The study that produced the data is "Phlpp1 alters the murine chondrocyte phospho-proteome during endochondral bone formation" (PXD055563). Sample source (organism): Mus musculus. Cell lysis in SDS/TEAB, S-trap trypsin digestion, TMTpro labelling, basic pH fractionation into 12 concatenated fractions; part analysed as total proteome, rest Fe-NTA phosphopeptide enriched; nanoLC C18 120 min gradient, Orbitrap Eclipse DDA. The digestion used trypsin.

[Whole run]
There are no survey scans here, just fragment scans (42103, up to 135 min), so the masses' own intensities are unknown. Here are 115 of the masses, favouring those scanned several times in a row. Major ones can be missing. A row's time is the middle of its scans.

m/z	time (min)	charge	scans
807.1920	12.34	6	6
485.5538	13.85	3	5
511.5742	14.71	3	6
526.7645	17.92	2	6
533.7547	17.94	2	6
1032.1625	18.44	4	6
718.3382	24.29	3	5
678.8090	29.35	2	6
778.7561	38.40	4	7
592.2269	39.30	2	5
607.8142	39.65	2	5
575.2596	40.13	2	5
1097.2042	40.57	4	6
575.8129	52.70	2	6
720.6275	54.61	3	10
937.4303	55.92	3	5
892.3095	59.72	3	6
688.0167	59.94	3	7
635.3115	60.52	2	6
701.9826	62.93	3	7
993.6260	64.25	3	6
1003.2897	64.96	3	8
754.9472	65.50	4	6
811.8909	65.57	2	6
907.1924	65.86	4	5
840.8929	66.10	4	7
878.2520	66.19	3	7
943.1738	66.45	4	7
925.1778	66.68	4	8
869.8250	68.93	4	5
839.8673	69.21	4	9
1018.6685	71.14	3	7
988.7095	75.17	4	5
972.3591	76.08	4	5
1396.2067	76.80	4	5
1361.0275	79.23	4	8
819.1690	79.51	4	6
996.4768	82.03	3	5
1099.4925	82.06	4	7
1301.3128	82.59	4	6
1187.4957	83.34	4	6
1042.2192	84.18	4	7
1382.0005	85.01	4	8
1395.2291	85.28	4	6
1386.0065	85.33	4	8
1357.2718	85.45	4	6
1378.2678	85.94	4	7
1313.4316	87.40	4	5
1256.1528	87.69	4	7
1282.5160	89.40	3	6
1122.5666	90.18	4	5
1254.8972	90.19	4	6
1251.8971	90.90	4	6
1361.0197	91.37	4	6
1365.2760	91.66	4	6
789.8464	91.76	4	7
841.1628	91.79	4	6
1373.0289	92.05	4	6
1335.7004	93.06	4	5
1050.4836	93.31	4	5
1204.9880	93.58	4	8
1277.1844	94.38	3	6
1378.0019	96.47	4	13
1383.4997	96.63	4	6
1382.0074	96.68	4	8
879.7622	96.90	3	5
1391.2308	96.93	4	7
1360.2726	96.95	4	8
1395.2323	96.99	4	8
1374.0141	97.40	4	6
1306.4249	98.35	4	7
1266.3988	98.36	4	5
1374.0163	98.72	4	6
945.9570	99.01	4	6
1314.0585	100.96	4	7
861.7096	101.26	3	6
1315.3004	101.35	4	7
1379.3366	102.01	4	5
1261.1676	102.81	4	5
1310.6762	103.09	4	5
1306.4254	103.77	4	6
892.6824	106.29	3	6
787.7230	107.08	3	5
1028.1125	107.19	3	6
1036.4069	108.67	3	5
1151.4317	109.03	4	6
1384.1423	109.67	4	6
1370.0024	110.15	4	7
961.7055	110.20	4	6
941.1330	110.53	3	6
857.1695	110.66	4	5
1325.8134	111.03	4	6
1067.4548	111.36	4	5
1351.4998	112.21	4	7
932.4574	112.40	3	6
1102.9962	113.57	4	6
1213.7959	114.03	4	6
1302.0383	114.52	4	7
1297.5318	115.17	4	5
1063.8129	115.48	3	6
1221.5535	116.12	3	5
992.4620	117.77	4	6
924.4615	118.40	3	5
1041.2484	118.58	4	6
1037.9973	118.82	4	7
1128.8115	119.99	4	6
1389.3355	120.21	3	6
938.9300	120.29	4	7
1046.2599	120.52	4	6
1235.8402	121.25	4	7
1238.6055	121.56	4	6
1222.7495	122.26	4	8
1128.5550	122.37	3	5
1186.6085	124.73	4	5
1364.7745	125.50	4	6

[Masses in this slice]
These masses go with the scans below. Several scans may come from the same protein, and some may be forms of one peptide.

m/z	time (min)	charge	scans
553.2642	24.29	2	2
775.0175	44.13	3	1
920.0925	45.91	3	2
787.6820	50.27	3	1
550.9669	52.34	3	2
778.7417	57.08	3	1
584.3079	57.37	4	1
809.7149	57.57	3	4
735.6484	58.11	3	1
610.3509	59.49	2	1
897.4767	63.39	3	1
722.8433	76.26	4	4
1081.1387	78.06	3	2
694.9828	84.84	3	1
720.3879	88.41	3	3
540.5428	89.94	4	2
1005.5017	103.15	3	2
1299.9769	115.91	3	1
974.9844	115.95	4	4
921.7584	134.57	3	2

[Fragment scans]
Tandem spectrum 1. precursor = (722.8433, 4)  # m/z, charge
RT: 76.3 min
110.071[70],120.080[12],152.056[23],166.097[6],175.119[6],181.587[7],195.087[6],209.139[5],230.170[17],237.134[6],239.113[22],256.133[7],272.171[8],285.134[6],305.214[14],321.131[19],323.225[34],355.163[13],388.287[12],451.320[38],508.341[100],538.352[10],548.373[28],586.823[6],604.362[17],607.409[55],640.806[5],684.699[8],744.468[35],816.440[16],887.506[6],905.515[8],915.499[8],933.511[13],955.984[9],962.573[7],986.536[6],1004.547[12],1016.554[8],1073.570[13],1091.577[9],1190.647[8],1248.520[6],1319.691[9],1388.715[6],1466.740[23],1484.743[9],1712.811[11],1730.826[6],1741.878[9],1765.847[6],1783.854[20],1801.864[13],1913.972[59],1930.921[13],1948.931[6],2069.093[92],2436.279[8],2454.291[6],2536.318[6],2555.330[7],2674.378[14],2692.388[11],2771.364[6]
Peak annotations:
451.320 y1
508.341 y2
607.409 y3
744.468 y4
962.573 y6
933.511 b6
1004.547 b7
1091.577 b8
1190.647 b9
1319.691 b10
915.499 b6-18
986.536 b7-18
1073.570 b8-18
586.823 b9-18(2+)
1388.715 b11-98
905.515 a6
110.071 immonium H
120.080 immonium F
305.214 intact tag
Top candidate: (tmtpro)-HTFSGVASVES(ph)S(ph)SGEAFHVGK(tmtpro)
Est. probability: 35%
Lower-ranked matches: (tmtpro)-HTFSGVASVES(ph)SS(ph)GEAFHVGK(tmtpro) (confidence 35%); (tmtpro)-HTFSGVASVESS(ph)S(ph)GEAFHVGK(tmtpro) (confidence 25%)
The site of the modification is ambiguous.

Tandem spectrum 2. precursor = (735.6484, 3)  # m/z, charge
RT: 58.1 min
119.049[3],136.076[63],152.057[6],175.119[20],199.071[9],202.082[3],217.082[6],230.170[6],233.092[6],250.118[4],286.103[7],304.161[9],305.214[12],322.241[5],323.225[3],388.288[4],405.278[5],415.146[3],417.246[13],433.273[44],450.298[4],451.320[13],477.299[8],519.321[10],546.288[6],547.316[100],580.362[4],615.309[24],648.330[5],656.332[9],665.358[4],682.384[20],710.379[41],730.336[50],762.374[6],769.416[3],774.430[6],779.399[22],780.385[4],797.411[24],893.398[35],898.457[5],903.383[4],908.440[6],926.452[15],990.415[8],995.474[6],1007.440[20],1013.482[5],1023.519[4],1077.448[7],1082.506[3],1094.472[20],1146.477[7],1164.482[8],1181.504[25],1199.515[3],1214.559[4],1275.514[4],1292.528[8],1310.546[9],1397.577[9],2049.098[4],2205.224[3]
Peak annotations:
175.119 y1
304.161 y2
417.246 y3
546.288 y4
433.273 b1
547.316 b2
710.379 b3
797.411 b4
926.452 b5
1013.482 b6
1214.559 b8
615.309 y5-98
730.336 y6-98
893.398 y7-98
1007.440 y8-98
1094.472 y9-98
1181.504 y10-98
1310.546 y11-98
1397.577 y12-98
779.399 b4-18
780.385 b4-17
908.440 b5-18
995.474 b6-18
1082.506 b7-18
405.278 a1
519.321 a2
682.384 a3
769.416 a4
898.457 a5
199.071 internal-SE-18
202.082 internal-SN
217.082 internal-SE
136.076 immonium Y
305.214 intact tag
Top candidate: (tmtpro)-QNYSESSNYDS(ph)ELER
Est. probability: 99%
Lower-ranked matches: none found

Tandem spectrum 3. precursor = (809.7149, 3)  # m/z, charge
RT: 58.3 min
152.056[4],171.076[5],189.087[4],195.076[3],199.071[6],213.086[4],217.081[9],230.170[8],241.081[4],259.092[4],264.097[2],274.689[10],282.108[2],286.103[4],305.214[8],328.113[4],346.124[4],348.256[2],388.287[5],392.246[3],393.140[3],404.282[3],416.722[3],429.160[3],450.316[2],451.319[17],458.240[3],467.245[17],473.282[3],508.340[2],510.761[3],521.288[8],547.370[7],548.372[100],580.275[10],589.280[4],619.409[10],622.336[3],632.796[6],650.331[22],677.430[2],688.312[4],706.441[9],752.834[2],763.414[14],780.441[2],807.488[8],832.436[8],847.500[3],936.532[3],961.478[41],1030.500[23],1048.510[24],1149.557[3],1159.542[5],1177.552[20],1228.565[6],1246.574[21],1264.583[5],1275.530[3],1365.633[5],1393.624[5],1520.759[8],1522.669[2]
Peak annotations:
451.319 y1
548.372 y2
274.689 y2(2+)
619.409 y3
706.441 y4
807.488 y5
936.532 y6
392.246 b1
521.288 b2
650.331 b3
763.414 b4
1275.530 b8
832.436 b5-98
961.478 b6-98
1048.510 b7-98
1177.552 b8-98
1264.583 b9-98
1393.624 b10-98
1522.669 b11-98
622.336 a3
171.076 internal-TS-18
189.087 internal-TS
199.071 internal-ES-18
217.081 internal-ES
241.081 internal-EE-18
259.092 internal-EE
328.113 internal-ESE-18
346.124 internal-ESE
305.214 intact tag
Top candidate: (tmtpro)-SEEIS(ph)ESESEETSAPK(tmtpro)
Est. probability: 95%
Lower-ranked matches: none found

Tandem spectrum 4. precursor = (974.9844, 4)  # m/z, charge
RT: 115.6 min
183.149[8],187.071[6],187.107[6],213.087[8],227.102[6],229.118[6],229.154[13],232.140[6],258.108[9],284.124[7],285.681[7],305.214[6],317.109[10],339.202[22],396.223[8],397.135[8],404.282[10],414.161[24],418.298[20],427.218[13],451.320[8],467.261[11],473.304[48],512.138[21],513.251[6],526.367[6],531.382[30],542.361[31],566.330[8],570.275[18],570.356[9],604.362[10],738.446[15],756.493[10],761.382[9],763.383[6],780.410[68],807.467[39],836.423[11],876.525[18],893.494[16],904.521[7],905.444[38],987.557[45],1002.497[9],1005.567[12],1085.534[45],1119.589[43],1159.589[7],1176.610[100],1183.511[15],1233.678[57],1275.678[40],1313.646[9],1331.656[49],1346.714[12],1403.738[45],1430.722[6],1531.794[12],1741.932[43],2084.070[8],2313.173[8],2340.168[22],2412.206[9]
Peak annotations:
232.140 y2
513.251 y5
570.275 y6
780.410 y8
893.494 y9
1119.589 y11
1176.610 y12
1275.678 y13
1346.714 y14
1403.738 y15
1531.794 y16
1741.932 y18
404.282 b1
836.423 b5
763.383 y8-17
1159.589 y12-17
473.304 b2-98
570.356 b3-98
738.446 b5-98
905.444 b6-98
1002.497 b7-98
1183.511 b8-18
1331.656 b10-98
1430.722 b11-98
187.071 internal-GE
227.102 internal-PE
229.118 internal-LD
258.108 internal-AGE
284.124 internal-GPE
339.202 internal-PLQ
396.223 internal-PLQG
427.218 internal-PTLD
467.261 internal-PLQGA
566.330 internal-PLQGAV
305.214 intact tag
Top candidate: (tmtpro)-VS(ph)PPAS(ph)PTLDVELGAGEAPLQGAVGPELPLGGSHGR
Est. probability: 99%
Lower-ranked matches: none found

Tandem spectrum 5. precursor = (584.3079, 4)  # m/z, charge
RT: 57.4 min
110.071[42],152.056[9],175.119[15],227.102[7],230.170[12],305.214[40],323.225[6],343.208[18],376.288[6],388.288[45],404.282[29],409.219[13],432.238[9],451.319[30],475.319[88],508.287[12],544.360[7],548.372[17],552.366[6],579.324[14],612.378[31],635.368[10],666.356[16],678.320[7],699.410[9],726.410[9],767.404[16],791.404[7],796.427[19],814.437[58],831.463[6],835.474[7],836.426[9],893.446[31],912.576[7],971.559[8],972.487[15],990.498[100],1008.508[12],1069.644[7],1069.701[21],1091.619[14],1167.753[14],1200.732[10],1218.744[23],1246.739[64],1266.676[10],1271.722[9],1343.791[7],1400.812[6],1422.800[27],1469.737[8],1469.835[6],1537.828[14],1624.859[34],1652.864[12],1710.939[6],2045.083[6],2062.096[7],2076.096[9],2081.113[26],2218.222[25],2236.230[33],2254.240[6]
Peak annotations:
175.119 y1
409.219 y3
508.287 y4
579.324 y5
666.356 y6
767.404 y7
404.282 b1
475.319 b2
612.378 b3
699.410 b4
814.437 b5
1246.739 b6
1343.791 b7
1400.812 b8
836.426 y8-98
893.446 y9-98
990.498 y10-98
1422.800 y11-98
1537.828 y12-98
1624.859 y13-98
796.427 b5-18
1469.835 b9-98
376.288 a1
1218.744 a6
635.368 internal-SDK(tmtpro)
110.071 immonium H
305.214 intact tag
Top candidate: (tmtpro)-VAHSDK(tmtpro)PGS(ph)TSAVSFR
Est. probability: 98%
Lower-ranked matches: none found

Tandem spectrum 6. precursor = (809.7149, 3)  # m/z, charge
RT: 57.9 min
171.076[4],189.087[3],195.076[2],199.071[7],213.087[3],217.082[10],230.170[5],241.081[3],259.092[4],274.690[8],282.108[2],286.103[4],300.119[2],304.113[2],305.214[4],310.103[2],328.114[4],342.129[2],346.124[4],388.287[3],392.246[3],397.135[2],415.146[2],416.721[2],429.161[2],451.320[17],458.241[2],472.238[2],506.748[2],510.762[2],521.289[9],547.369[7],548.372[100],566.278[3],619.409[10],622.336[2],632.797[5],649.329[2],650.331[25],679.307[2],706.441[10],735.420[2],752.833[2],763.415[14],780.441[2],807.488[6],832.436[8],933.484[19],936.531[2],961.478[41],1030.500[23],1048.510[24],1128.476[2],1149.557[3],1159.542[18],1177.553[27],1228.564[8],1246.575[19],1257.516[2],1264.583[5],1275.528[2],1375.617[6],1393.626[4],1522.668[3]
The same precursor as scan 3 and at about the same time. Recurring here: that scan's b8, y1, y2, y2(2+), y3, y4, y5 and y6.
Peak annotations:
451.320 y1
548.372 y2
274.690 y2(2+)
619.409 y3
706.441 y4
807.488 y5
936.531 y6
392.246 b1
521.289 b2
650.331 b3
763.415 b4
1275.528 b8
832.436 b5-98
961.478 b6-98
1048.510 b7-98
1128.476 b7-18
1177.553 b8-98
1257.516 b8-18
1264.583 b9-98
1393.626 b10-98
1522.668 b11-98
622.336 a3
735.420 a4
171.076 internal-TS-18
189.087 internal-TS
199.071 internal-ES-18
217.082 internal-ES
241.081 internal-EE-18
259.092 internal-EE
286.103 internal-SES-18
304.113 internal-SES
328.114 internal-ESE-18
346.124 internal-ESE
305.214 intact tag
Top candidate: (tmtpro)-SEEIS(ph)ESESEETSAPK(tmtpro)
Est. probability: 99%
Lower-ranked matches: none found

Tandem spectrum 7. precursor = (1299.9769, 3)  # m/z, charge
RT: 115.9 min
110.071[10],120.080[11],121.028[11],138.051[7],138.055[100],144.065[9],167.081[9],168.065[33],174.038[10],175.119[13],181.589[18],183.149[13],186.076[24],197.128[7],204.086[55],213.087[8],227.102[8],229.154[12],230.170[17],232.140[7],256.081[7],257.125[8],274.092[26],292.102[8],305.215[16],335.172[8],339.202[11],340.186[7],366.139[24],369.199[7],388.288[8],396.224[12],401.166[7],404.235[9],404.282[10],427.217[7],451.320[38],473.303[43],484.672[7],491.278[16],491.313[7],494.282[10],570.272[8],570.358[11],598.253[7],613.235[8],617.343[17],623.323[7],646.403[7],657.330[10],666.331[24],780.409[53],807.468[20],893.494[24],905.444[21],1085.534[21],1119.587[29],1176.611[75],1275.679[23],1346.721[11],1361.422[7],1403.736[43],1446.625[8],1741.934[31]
Peak annotations:
175.119 y1
232.140 y2
369.199 y3
570.272 y6
780.409 y8
893.494 y9
1119.587 y11
1176.611 y12
1275.679 y13
1346.721 y14
1403.736 y15
1741.934 y18
404.282 b1
666.331 y7-17
473.303 b2-98
570.358 b3-98
905.444 b6-98
257.125 internal-QGA
339.202 internal-PLQ
340.186 internal-PEL
396.224 internal-PLQG
427.217 internal-PTLD
110.071 immonium H
305.215 intact tag
Top candidate: (tmtpro)-VS(ph)PPAS(ph)PTLDVELGAGEAPLQGAVGPELPLGGSHGR at M+1
Est. probability: 90%
Lower-ranked matches: none found

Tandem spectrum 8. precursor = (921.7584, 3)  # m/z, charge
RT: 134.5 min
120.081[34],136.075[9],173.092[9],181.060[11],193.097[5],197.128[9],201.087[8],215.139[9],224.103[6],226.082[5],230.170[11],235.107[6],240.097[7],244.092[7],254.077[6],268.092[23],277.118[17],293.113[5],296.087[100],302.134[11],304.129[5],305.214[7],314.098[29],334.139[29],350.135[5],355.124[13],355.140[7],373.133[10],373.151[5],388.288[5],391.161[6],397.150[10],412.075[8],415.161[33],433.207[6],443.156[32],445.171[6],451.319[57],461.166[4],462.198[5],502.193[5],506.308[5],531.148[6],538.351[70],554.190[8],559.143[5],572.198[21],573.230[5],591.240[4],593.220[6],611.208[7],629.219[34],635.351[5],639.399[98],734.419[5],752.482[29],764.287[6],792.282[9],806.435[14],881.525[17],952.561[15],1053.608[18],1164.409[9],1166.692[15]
Peak annotations:
451.319 y1
538.351 y2
639.399 y3
752.482 y4
881.525 y5
952.561 y6
1053.608 y7
1166.692 y8
412.075 b3
559.143 b4
314.098 b3-98
461.166 b4-98
531.148 a4
173.092 internal-TA
197.128 internal-LT-18
201.087 internal-AE
215.139 internal-LT
244.092 internal-QD
277.118 internal-FE
293.113 internal-YE
302.134 internal-TAE
334.139 internal-FEG
350.135 internal-EGY
355.124 internal-EQD-18
373.133 internal-EQD
391.161 internal-QDF
433.207 internal-DFAV
462.198 internal-QDFA
120.081 immonium F
136.075 immonium Y
305.214 intact tag
Top candidate: (ac)-SS(ph)DFEGYEQDFAVLTAEITSK(tmtpro)
Est. probability: 80%
Lower-ranked matches: (ac)-S(ph)SDFEGYEQDFAVLTAEITSK(tmtpro) (confidence 20%)
The site of the modification is ambiguous.

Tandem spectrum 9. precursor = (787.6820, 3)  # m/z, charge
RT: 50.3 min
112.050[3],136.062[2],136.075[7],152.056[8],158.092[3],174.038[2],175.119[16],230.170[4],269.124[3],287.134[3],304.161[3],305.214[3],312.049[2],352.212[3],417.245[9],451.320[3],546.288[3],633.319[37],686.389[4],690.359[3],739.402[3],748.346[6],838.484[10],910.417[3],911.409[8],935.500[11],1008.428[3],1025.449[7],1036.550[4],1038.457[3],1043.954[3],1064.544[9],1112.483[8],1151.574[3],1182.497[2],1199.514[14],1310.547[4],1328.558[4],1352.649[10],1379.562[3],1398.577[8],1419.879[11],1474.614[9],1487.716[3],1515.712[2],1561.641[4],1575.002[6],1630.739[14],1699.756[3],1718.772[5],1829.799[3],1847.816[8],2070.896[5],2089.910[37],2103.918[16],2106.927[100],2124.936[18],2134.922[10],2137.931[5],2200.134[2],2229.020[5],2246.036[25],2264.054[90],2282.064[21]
Against scan 2, this peptide measures about 156.10 Da heavier. Shared peaks include scan 2's y1, y2, y3 and y4.
Peak annotations:
175.119 y1
304.161 y2
417.245 y3
546.288 y4
633.319 y5
748.346 y6
911.409 y7
1025.449 y8
1112.483 y9
1199.514 y10
1328.558 y11
352.212 b3(2+)
158.092 y1-17
287.134 y2-17
1008.428 y8-17
1182.497 y10-17
1310.547 y11-18
686.389 b3-17
935.500 b5-98
1064.544 b6-98
1151.574 b7-98
1352.649 b9-98
1515.712 b10-98
1630.739 b11-98
136.075 immonium Y
305.214 intact tag
Top candidate: (tmtpro)-RQNYS(ph)ESSNYDSELER
Est. probability: 99%
Lower-ranked matches: none found

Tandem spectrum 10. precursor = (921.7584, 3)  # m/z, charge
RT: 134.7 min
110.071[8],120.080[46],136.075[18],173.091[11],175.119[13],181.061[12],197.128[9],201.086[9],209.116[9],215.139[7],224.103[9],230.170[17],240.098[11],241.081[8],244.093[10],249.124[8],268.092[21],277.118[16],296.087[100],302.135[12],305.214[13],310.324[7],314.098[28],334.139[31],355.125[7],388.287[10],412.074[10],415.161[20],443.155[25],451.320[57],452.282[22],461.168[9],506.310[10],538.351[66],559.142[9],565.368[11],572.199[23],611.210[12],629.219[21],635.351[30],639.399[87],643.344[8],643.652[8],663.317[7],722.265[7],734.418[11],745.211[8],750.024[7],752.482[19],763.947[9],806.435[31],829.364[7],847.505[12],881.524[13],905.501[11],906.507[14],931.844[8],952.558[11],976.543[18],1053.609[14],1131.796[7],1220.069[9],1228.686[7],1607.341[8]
Peak annotations:
451.320 y1
538.351 y2
639.399 y3
752.482 y4
881.524 y5
952.558 y6
1053.609 y7
412.074 b3
559.142 b4
745.211 b6
314.098 b3-98
461.168 b4-98
302.135 internal-TAE
334.139 internal-FEG
120.080 immonium F
136.075 immonium Y
305.214 intact tag
Top candidate: (ac)-SS(ph)DFEGYEQDFAVLTAEITSK(tmtpro)
Est. probability: 75%
Lower-ranked matches: (ac)-S(ph)SDFEGYEQDFAVLTAEITSK(tmtpro) (confidence 20%)
The site of the modification is ambiguous.

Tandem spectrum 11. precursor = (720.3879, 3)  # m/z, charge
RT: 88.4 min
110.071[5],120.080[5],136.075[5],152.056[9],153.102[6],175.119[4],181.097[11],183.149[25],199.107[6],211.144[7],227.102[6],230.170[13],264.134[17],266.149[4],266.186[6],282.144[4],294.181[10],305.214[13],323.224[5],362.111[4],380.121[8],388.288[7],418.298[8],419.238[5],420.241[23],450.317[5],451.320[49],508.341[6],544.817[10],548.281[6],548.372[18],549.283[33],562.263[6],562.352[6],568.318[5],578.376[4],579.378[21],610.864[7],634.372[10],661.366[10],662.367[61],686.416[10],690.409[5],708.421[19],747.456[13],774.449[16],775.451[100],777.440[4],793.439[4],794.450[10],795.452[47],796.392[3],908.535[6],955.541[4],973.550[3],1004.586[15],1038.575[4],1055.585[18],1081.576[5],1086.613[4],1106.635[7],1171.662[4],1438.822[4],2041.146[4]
Peak annotations:
451.320 y1
579.378 y2
708.421 y3
795.452 y4
908.535 y5
420.241 b1
549.283 b2
662.367 b3
775.451 b4
973.550 b6
562.352 y2-17
690.409 y3-18
777.440 y4-18
544.817 y7-98(2+)
955.541 b6-18
634.372 a3
747.456 a4
181.097 internal-PT-18
183.149 internal-LP-28
199.107 internal-PT
211.144 internal-LP
362.111 internal-PTT(ph)-18
380.121 internal-PTT(ph)
305.214 intact tag
Top candidate: (tmtpro)-DEILPTT(ph)PISEQK(tmtpro)
Est. probability: 98%
Lower-ranked matches: none found

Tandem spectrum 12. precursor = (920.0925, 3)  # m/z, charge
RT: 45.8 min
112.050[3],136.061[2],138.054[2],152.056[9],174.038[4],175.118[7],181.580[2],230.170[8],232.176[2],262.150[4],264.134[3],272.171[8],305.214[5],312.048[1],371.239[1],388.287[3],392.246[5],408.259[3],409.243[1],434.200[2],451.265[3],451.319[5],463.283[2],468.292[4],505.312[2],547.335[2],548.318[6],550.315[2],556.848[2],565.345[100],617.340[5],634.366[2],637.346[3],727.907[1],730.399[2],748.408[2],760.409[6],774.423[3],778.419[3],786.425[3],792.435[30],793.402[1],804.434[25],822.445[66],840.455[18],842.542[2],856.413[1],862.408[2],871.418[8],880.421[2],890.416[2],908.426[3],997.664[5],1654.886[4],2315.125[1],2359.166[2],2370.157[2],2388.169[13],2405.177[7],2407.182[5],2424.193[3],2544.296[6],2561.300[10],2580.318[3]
Peak annotations:
451.319 y1
997.664 y3
556.848 y4(2+)
392.246 b1
463.283 b2
550.315 b3
637.346 b4
727.907 y8-98(2+)
792.435 y9-98(2+)
1654.886 y10-98
793.402 b6-98
908.426 b7-98
305.214 intact tag
Top candidate: (tmtpro)-SASSS(ph)SDAEGS(ph)SEDNK(tmtpro)K(tmtpro)
Est. probability: 30%
Lower-ranked matches: (tmtpro)-SASSSS(ph)DAEGS(ph)SEDNK(tmtpro)K(tmtpro) (confidence 20%); (tmtpro)-SASSS(ph)SDAEGSS(ph)EDNK(tmtpro)K(tmtpro) (confidence 20%); (tmtpro)-SASSSS(ph)DAEGSS(ph)EDNK(tmtpro)K(tmtpro) (confidence 15%)
The site of the modification is ambiguous.

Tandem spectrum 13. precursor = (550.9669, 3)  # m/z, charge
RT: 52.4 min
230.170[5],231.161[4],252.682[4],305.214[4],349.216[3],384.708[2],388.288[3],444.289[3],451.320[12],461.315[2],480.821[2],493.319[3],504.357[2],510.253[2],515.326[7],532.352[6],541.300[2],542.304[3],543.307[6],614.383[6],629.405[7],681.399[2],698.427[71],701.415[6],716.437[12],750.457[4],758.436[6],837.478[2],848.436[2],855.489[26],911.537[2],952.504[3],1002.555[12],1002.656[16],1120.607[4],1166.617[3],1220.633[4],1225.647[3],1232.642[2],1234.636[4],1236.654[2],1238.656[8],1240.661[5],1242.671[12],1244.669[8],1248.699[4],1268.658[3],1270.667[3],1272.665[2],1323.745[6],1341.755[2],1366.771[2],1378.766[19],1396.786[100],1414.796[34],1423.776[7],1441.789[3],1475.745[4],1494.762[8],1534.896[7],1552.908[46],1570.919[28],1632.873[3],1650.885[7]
Peak annotations:
451.320 y1
614.383 y2
701.415 y3
758.436 y4
855.489 y5
461.315 b1
231.161 b1(2+)
532.352 b2
629.405 b3
837.478 y5-18
515.326 b2-17
698.427 b4-98
510.253 b7-18(2+)
504.357 a2
1650.885 precursor
305.214 intact tag
Top candidate: (tmtpro)-RAPS(ph)PGSYK(tmtpro)
Est. probability: 99%
Lower-ranked matches: none found

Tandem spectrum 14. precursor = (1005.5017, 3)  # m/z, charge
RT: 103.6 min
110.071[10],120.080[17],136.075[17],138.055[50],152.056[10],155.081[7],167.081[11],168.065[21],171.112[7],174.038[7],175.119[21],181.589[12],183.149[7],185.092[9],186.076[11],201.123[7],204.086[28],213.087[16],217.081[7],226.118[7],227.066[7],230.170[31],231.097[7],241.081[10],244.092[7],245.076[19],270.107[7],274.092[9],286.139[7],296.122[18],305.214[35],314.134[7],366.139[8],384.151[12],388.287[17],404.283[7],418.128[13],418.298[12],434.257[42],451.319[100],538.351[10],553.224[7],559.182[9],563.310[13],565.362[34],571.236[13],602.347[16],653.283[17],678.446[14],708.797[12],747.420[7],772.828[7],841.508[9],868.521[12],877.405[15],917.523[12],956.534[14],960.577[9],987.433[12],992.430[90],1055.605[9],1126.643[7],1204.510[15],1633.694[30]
Peak annotations:
451.319 y1
565.362 y2
678.446 y3
841.508 y4
956.534 y5
1055.605 y6
1126.643 y7
434.257 b1
602.347 b3
877.405 b5
992.430 b6
1204.510 b8
1633.694 b12
286.139 internal-AVD
296.122 internal-PDT-18
314.134 internal-PDT
559.182 internal-PAC(cam)DD
571.236 internal-PDTEQ
136.075 immonium Y
305.214 intact tag
Top candidate: (tmtpro)-EPAC(cam)DDPDTEQAALAAVDYINK(tmtpro)
Est. probability: 99%
Lower-ranked matches: none found

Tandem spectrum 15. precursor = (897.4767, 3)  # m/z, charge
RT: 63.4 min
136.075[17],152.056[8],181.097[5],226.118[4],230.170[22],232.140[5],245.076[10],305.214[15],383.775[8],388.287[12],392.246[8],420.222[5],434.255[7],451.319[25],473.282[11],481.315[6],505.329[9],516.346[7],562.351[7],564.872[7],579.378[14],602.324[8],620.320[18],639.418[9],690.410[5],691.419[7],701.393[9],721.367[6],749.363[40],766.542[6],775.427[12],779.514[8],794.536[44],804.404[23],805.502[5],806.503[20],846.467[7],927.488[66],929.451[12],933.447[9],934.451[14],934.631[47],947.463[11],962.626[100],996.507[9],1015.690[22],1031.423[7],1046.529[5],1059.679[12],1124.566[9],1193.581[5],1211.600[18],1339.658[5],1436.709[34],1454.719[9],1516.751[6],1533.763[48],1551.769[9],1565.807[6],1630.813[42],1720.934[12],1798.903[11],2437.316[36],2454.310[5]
Peak annotations:
232.140 y2
473.282 y4
602.324 y5
701.393 y6
927.488 y8
794.536 b2
962.626 b4
1059.679 b5
691.419 b8(2+)
996.507 y9-98
1124.566 y10-98
1211.600 y11-98
1339.658 y12-98
1436.709 y13-98
1533.763 y14-98
1630.813 y15-98
1798.903 y17-98
766.542 a2
934.631 a4
226.118 internal-PQ
420.222 internal-PPPQ
305.214 intact tag
Top candidate: (tmtpro)-GK(tmtpro)PAPPPQSQS(ph)PEVEQLGR
Est. probability: 98%
Lower-ranked matches: none found

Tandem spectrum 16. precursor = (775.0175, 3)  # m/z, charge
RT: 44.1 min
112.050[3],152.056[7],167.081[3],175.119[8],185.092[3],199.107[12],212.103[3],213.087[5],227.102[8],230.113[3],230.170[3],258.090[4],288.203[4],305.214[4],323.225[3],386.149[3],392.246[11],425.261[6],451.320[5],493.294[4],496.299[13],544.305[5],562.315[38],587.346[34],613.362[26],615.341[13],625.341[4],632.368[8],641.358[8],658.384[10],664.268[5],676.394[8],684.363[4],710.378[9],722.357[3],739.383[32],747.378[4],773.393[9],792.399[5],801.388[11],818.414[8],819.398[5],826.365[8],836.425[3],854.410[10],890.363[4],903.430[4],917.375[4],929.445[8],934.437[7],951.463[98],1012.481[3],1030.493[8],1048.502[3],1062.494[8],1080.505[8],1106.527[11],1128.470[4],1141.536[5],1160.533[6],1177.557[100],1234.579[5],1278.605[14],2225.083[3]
Peak annotations:
175.119 y1
288.203 y2
425.261 y3
496.299 y4
625.341 y5
739.383 y6
854.410 y7
951.463 y8
1080.505 y9
1177.557 y10
1278.605 y11
392.246 b1
493.294 b2
917.375 b5
722.357 y6-17
934.437 y8-17
1062.494 y9-18
1160.533 y10-17
562.315 b3-98
819.398 b5-98
1048.502 b7-98
1128.470 b7-18
185.092 internal-PD-28
199.107 internal-TP
212.103 internal-QT-18
213.087 internal-PD
227.102 internal-PE
230.113 internal-QT
258.090 internal-PC(cam)
386.149 internal-PC(cam)Q
664.268 internal-PDNEAH
305.214 intact tag
Top candidate: (tmtpro)-STS(ph)PC(cam)QTPEPDNEAHIR
Est. probability: 99%
Lower-ranked matches: none found

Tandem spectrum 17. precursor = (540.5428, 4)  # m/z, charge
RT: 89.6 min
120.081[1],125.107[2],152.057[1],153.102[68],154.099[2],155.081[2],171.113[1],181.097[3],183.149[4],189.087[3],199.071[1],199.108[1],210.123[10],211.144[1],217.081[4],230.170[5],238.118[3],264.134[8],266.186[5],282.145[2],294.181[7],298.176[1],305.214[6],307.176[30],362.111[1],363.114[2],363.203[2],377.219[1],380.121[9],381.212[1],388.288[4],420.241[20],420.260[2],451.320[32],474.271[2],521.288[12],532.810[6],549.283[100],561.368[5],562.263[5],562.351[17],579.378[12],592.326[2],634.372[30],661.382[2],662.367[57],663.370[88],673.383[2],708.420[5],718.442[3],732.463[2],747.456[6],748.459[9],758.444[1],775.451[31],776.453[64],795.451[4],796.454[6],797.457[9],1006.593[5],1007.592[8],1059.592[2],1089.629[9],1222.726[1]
The same neutral mass as scan 11, in a different charge state. Shared peaks include that scan's b1, b2, b3, b4, y1, y2, y3 and y4.
Peak annotations:
451.320 y1
579.378 y2
708.420 y3
795.451 y4
420.241 b1
549.283 b2
662.367 b3
775.451 b4
561.368 y2-18
562.351 y2-17
521.288 a2
634.372 a3
747.456 a4
171.113 internal-PT-28
181.097 internal-PT-18
183.149 internal-LP-28
189.087 internal-SE-28
199.071 internal-SE-18
199.108 internal-PT
211.144 internal-LP
217.081 internal-SE
298.176 internal-PIS
362.111 internal-PTT(ph)-18
380.121 internal-PTT(ph)
305.214 intact tag
Top candidate: (tmtpro)-DEILPTT(ph)PISEQK(tmtpro)
Est. probability: 75%
Lower-ranked matches: (tmtpro)-DEILPT(ph)TPISEQK(tmtpro) (confidence 20%)
The site of the modification is ambiguous.

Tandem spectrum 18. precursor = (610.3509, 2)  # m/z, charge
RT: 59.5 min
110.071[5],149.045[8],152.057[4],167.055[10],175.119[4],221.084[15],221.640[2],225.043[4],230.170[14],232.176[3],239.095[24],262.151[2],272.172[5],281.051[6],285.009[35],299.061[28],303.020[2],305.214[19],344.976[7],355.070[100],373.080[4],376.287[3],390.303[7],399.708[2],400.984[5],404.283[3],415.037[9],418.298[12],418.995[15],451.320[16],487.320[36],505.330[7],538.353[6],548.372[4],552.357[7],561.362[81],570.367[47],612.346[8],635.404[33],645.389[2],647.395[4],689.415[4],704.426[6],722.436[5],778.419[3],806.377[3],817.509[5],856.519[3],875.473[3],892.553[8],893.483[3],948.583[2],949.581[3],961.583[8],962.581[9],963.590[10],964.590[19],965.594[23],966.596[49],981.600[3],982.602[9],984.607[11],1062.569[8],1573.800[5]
Peak annotations: none
Top candidate: none found

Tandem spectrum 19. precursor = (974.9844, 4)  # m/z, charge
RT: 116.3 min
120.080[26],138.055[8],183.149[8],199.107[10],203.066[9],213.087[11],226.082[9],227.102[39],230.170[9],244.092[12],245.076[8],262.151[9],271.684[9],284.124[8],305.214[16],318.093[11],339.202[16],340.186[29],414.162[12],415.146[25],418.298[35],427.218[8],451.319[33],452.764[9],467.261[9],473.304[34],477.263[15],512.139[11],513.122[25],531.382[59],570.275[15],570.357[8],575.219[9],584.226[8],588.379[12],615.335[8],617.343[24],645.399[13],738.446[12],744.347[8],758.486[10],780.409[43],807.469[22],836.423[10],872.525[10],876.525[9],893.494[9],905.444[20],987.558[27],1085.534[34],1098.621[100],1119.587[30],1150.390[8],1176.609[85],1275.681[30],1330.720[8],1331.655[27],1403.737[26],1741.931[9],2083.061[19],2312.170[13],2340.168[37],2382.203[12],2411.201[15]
The same precursor as scan 4. The peaks in common include that scan's y6, y8, y9, y11, y12, y13, y15 and y18.
Peak annotations:
570.275 y6
780.409 y8
893.494 y9
1119.587 y11
1176.609 y12
1275.681 y13
1403.737 y15
1741.931 y18
836.423 b5
473.304 b2-98
570.357 b3-98
738.446 b5-98
905.444 b6-98
1331.655 b10-98
284.124 internal-GPE
339.202 internal-PLQ
340.186 internal-PEL
427.218 internal-PTLD
467.261 internal-PLQGA
305.214 intact tag
Top candidate: (tmtpro)-VS(ph)PPAS(ph)PTLDVELGAGEAPLQGAVGPELPLGGSHGR
Est. probability: 90%
Lower-ranked matches: none found

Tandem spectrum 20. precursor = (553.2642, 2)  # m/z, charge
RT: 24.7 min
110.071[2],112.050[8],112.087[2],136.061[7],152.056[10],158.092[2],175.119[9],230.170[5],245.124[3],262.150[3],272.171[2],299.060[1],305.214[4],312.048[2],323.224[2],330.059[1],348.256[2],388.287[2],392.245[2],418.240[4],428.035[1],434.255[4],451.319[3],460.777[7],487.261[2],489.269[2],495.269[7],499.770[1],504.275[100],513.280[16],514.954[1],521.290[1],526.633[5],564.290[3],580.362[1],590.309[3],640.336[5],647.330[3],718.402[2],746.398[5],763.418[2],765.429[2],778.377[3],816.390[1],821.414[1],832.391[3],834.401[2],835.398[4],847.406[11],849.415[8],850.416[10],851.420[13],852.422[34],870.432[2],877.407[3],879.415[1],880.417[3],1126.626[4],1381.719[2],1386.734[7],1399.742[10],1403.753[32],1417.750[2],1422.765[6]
Peak annotations:
175.119 y1
262.150 y2
418.240 y4
392.245 b1
521.290 b2
158.092 y1-17
245.124 y2-17
487.261 y5-98
590.309 b3-98
647.330 b4-98
746.398 b5-98
504.275 precursor-98(2+)
112.087 immonium R-17
305.214 intact tag
Top candidate: (tmtpro)-SES(ph)GVSR
Est. probability: 90%
Lower-ranked matches: none found

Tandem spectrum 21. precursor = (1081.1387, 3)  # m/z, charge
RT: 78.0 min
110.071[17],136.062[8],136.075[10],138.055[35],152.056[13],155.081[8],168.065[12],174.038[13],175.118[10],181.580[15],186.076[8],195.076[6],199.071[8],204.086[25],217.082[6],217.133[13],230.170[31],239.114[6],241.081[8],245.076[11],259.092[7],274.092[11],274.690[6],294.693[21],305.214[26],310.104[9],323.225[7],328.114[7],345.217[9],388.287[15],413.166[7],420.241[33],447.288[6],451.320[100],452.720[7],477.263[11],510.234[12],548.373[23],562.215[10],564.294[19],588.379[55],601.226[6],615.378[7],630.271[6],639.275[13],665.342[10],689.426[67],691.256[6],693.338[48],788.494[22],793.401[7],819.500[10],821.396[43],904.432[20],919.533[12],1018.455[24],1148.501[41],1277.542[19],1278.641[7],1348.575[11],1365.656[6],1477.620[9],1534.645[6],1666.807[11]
Peak annotations:
451.320 y1
588.379 y2
294.693 y2(2+)
689.426 y3
345.217 y3(2+)
788.494 y4
919.533 y5
1278.641 y8
1365.656 y9
1666.807 y12
420.241 b1
477.263 b2
564.294 b3
693.338 b4
821.396 b5
904.432 b6-98
1148.501 b8-98
1277.542 b9-98
1348.575 b10-98
1477.620 b11-98
1534.645 b12-98
665.342 a4
793.401 a5
155.081 internal-GP
199.071 internal-SE-18
217.082 internal-SE
239.114 internal-TH
241.081 internal-EE-18
245.076 internal-DE
259.092 internal-EE
562.215 internal-PFSDD
691.256 internal-PFSDDE
110.071 immonium H
305.214 intact tag
Top candidate: (tmtpro)-DGSEQT(ph)DEEAEGPFSDDEMVTHK(tmtpro)
Est. probability: 99%
Lower-ranked matches: none found

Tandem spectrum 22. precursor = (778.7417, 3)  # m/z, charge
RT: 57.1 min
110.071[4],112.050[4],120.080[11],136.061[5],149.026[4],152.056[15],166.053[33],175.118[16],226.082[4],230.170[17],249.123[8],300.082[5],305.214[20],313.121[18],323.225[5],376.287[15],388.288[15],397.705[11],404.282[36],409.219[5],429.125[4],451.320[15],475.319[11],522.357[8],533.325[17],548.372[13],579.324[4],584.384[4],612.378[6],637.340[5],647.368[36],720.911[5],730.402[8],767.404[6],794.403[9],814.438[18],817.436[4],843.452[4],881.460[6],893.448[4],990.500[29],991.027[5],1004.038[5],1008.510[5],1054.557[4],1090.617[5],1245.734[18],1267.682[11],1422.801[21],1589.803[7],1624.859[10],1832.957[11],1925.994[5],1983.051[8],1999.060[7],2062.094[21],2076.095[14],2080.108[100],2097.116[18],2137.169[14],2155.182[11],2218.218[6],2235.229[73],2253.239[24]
The same neutral mass as scan 5, at another charge and at about the same time. The peaks in common include that scan's b1, b2, b3, b5, y1, y3, y5 and y7.
Peak annotations:
175.118 y1
409.219 y3
579.324 y5
767.404 y7
404.282 b1
475.319 b2
612.378 b3
814.438 b5
1925.994 b13
893.448 y9-98
990.500 y10-98
1422.801 y11-98
1624.859 y13-98
881.460 y14-98(2+)
1832.957 y15-98
376.287 a1
584.384 a3
110.071 immonium H
120.080 immonium F
305.214 intact tag
Top candidate: (tmtpro)-VAHSDK(tmtpro)PGS(ph)TSAVSFR
Est. probability: 90%
Lower-ranked matches: (tmtpro)-VAHS(ph)DK(tmtpro)PGSTSAVSFR (confidence 5%)
The site of the modification is ambiguous.

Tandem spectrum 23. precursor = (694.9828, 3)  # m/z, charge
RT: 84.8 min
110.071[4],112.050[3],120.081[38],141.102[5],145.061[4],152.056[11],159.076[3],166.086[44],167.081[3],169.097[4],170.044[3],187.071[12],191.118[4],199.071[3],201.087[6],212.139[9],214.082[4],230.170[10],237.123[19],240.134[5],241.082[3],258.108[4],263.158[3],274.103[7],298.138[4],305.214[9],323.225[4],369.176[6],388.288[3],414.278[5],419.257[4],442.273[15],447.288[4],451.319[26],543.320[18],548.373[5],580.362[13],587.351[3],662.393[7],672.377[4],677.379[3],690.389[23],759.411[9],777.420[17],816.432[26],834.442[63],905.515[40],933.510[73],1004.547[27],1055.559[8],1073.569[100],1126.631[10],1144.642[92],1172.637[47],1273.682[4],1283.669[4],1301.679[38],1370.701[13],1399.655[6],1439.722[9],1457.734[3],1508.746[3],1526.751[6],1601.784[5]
Peak annotations:
166.086 y1
237.123 y2
442.273 b1
543.320 b2
690.389 b3
777.420 b4
834.442 b5
933.510 b6
1004.547 b7
1399.655 b10
263.158 b2-18(2+)
672.377 b3-18
759.411 b4-18
816.432 b5-18
1073.569 b8-98
1172.637 b9-98
1301.679 b10-98
414.278 a1
662.393 a3
905.515 a6
145.061 internal-SG
159.076 internal-GE-28
187.071 internal-GE
201.087 internal-EA
258.108 internal-GEA
274.103 internal-SGE
110.071 immonium H
120.081 immonium F
305.214 intact tag
Top candidate: (tmtpro)-HTFSGVAS(ph)VESSSGEAF
Est. probability: 95%
Lower-ranked matches: none found

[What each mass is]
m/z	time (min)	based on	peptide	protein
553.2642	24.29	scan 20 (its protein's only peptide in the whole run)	(tmtpro)-SES(ph)GVSR	Trappc12 (rests on one peptide)
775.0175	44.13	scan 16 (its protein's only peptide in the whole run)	(tmtpro)-STS(ph)PC(cam)QTPEPDNEAHIR	Usp20 (rests on one peptide)
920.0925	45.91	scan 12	(tmtpro)-SASSS(ph)SDAEGS(ph)SEDNK(tmtpro)K(tmtpro) (site uncertain)	Atrx
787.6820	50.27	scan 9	(tmtpro)-RQNYS(ph)ESSNYDSELER	Atrx
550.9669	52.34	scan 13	(tmtpro)-RAPS(ph)PGSYK(tmtpro)	Atn1
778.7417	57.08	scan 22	(tmtpro)-VAHSDK(tmtpro)PGS(ph)TSAVSFR (site uncertain)	Vapa
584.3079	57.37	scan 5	(tmtpro)-VAHSDK(tmtpro)PGS(ph)TSAVSFR	Vapa
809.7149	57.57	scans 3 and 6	(tmtpro)-SEEIS(ph)ESESEETSAPK(tmtpro)	Atn1
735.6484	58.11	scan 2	(tmtpro)-QNYSESSNYDS(ph)ELER	Atrx
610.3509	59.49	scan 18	unknown	-
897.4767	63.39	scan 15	(tmtpro)-GK(tmtpro)PAPPPQSQS(ph)PEVEQLGR	Nup98
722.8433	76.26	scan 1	(tmtpro)-HTFSGVASVES(ph)S(ph)SGEAFHVGK(tmtpro) (site uncertain)	AHSG of Bos taurus, a contaminant
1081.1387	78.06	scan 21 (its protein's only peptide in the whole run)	(tmtpro)-DGSEQT(ph)DEEAEGPFSDDEMVTHK(tmtpro)	Reep3 (rests on one peptide)
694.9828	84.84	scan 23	(tmtpro)-HTFSGVAS(ph)VESSSGEAF	AHSG of Bos taurus, a contaminant
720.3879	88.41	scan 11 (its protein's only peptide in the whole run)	(tmtpro)-DEILPTT(ph)PISEQK(tmtpro)	Rps3 (rests on one peptide)
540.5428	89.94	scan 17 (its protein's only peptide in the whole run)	(tmtpro)-DEILPTT(ph)PISEQK(tmtpro) (site uncertain)	Rps3 (rests on one peptide)
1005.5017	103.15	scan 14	(tmtpro)-EPAC(cam)DDPDTEQAALAAVDYINK(tmtpro)	AHSG of Bos taurus, a contaminant
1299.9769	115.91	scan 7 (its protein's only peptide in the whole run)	(tmtpro)-VS(ph)PPAS(ph)PTLDVELGAGEAPLQGAVGPELPLGGSHGR at M+1	Sh3rf1 (rests on one peptide)
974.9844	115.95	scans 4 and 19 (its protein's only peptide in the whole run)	(tmtpro)-VS(ph)PPAS(ph)PTLDVELGAGEAPLQGAVGPELPLGGSHGR	Sh3rf1 (rests on one peptide)
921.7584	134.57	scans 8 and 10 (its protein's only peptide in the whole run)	(ac)-SS(ph)DFEGYEQDFAVLTAEITSK(tmtpro) (site uncertain)	Vti1a (rests on one peptide)

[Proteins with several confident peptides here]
- Scans 1, 14 and 23: 3 peptides of Alpha-2-HS-glycoprotein (AHSG, P12763, Bos taurus), a common contaminant. These scans cover residues 29-50 and 313-333 of its 359 residues.
- Scans 2, 9 and 12: 3 peptides of Transcriptional regulator ATRX (Atrx, Q61687). These scans cover residues 790-805 and 1130-1146 of its 2476 residues.
- Scans 3, 6 and 13: 2 peptides of Atrophin-1 (Atn1, O35126). These scans cover residues 73-88 and 627-635 of its 1175 residues.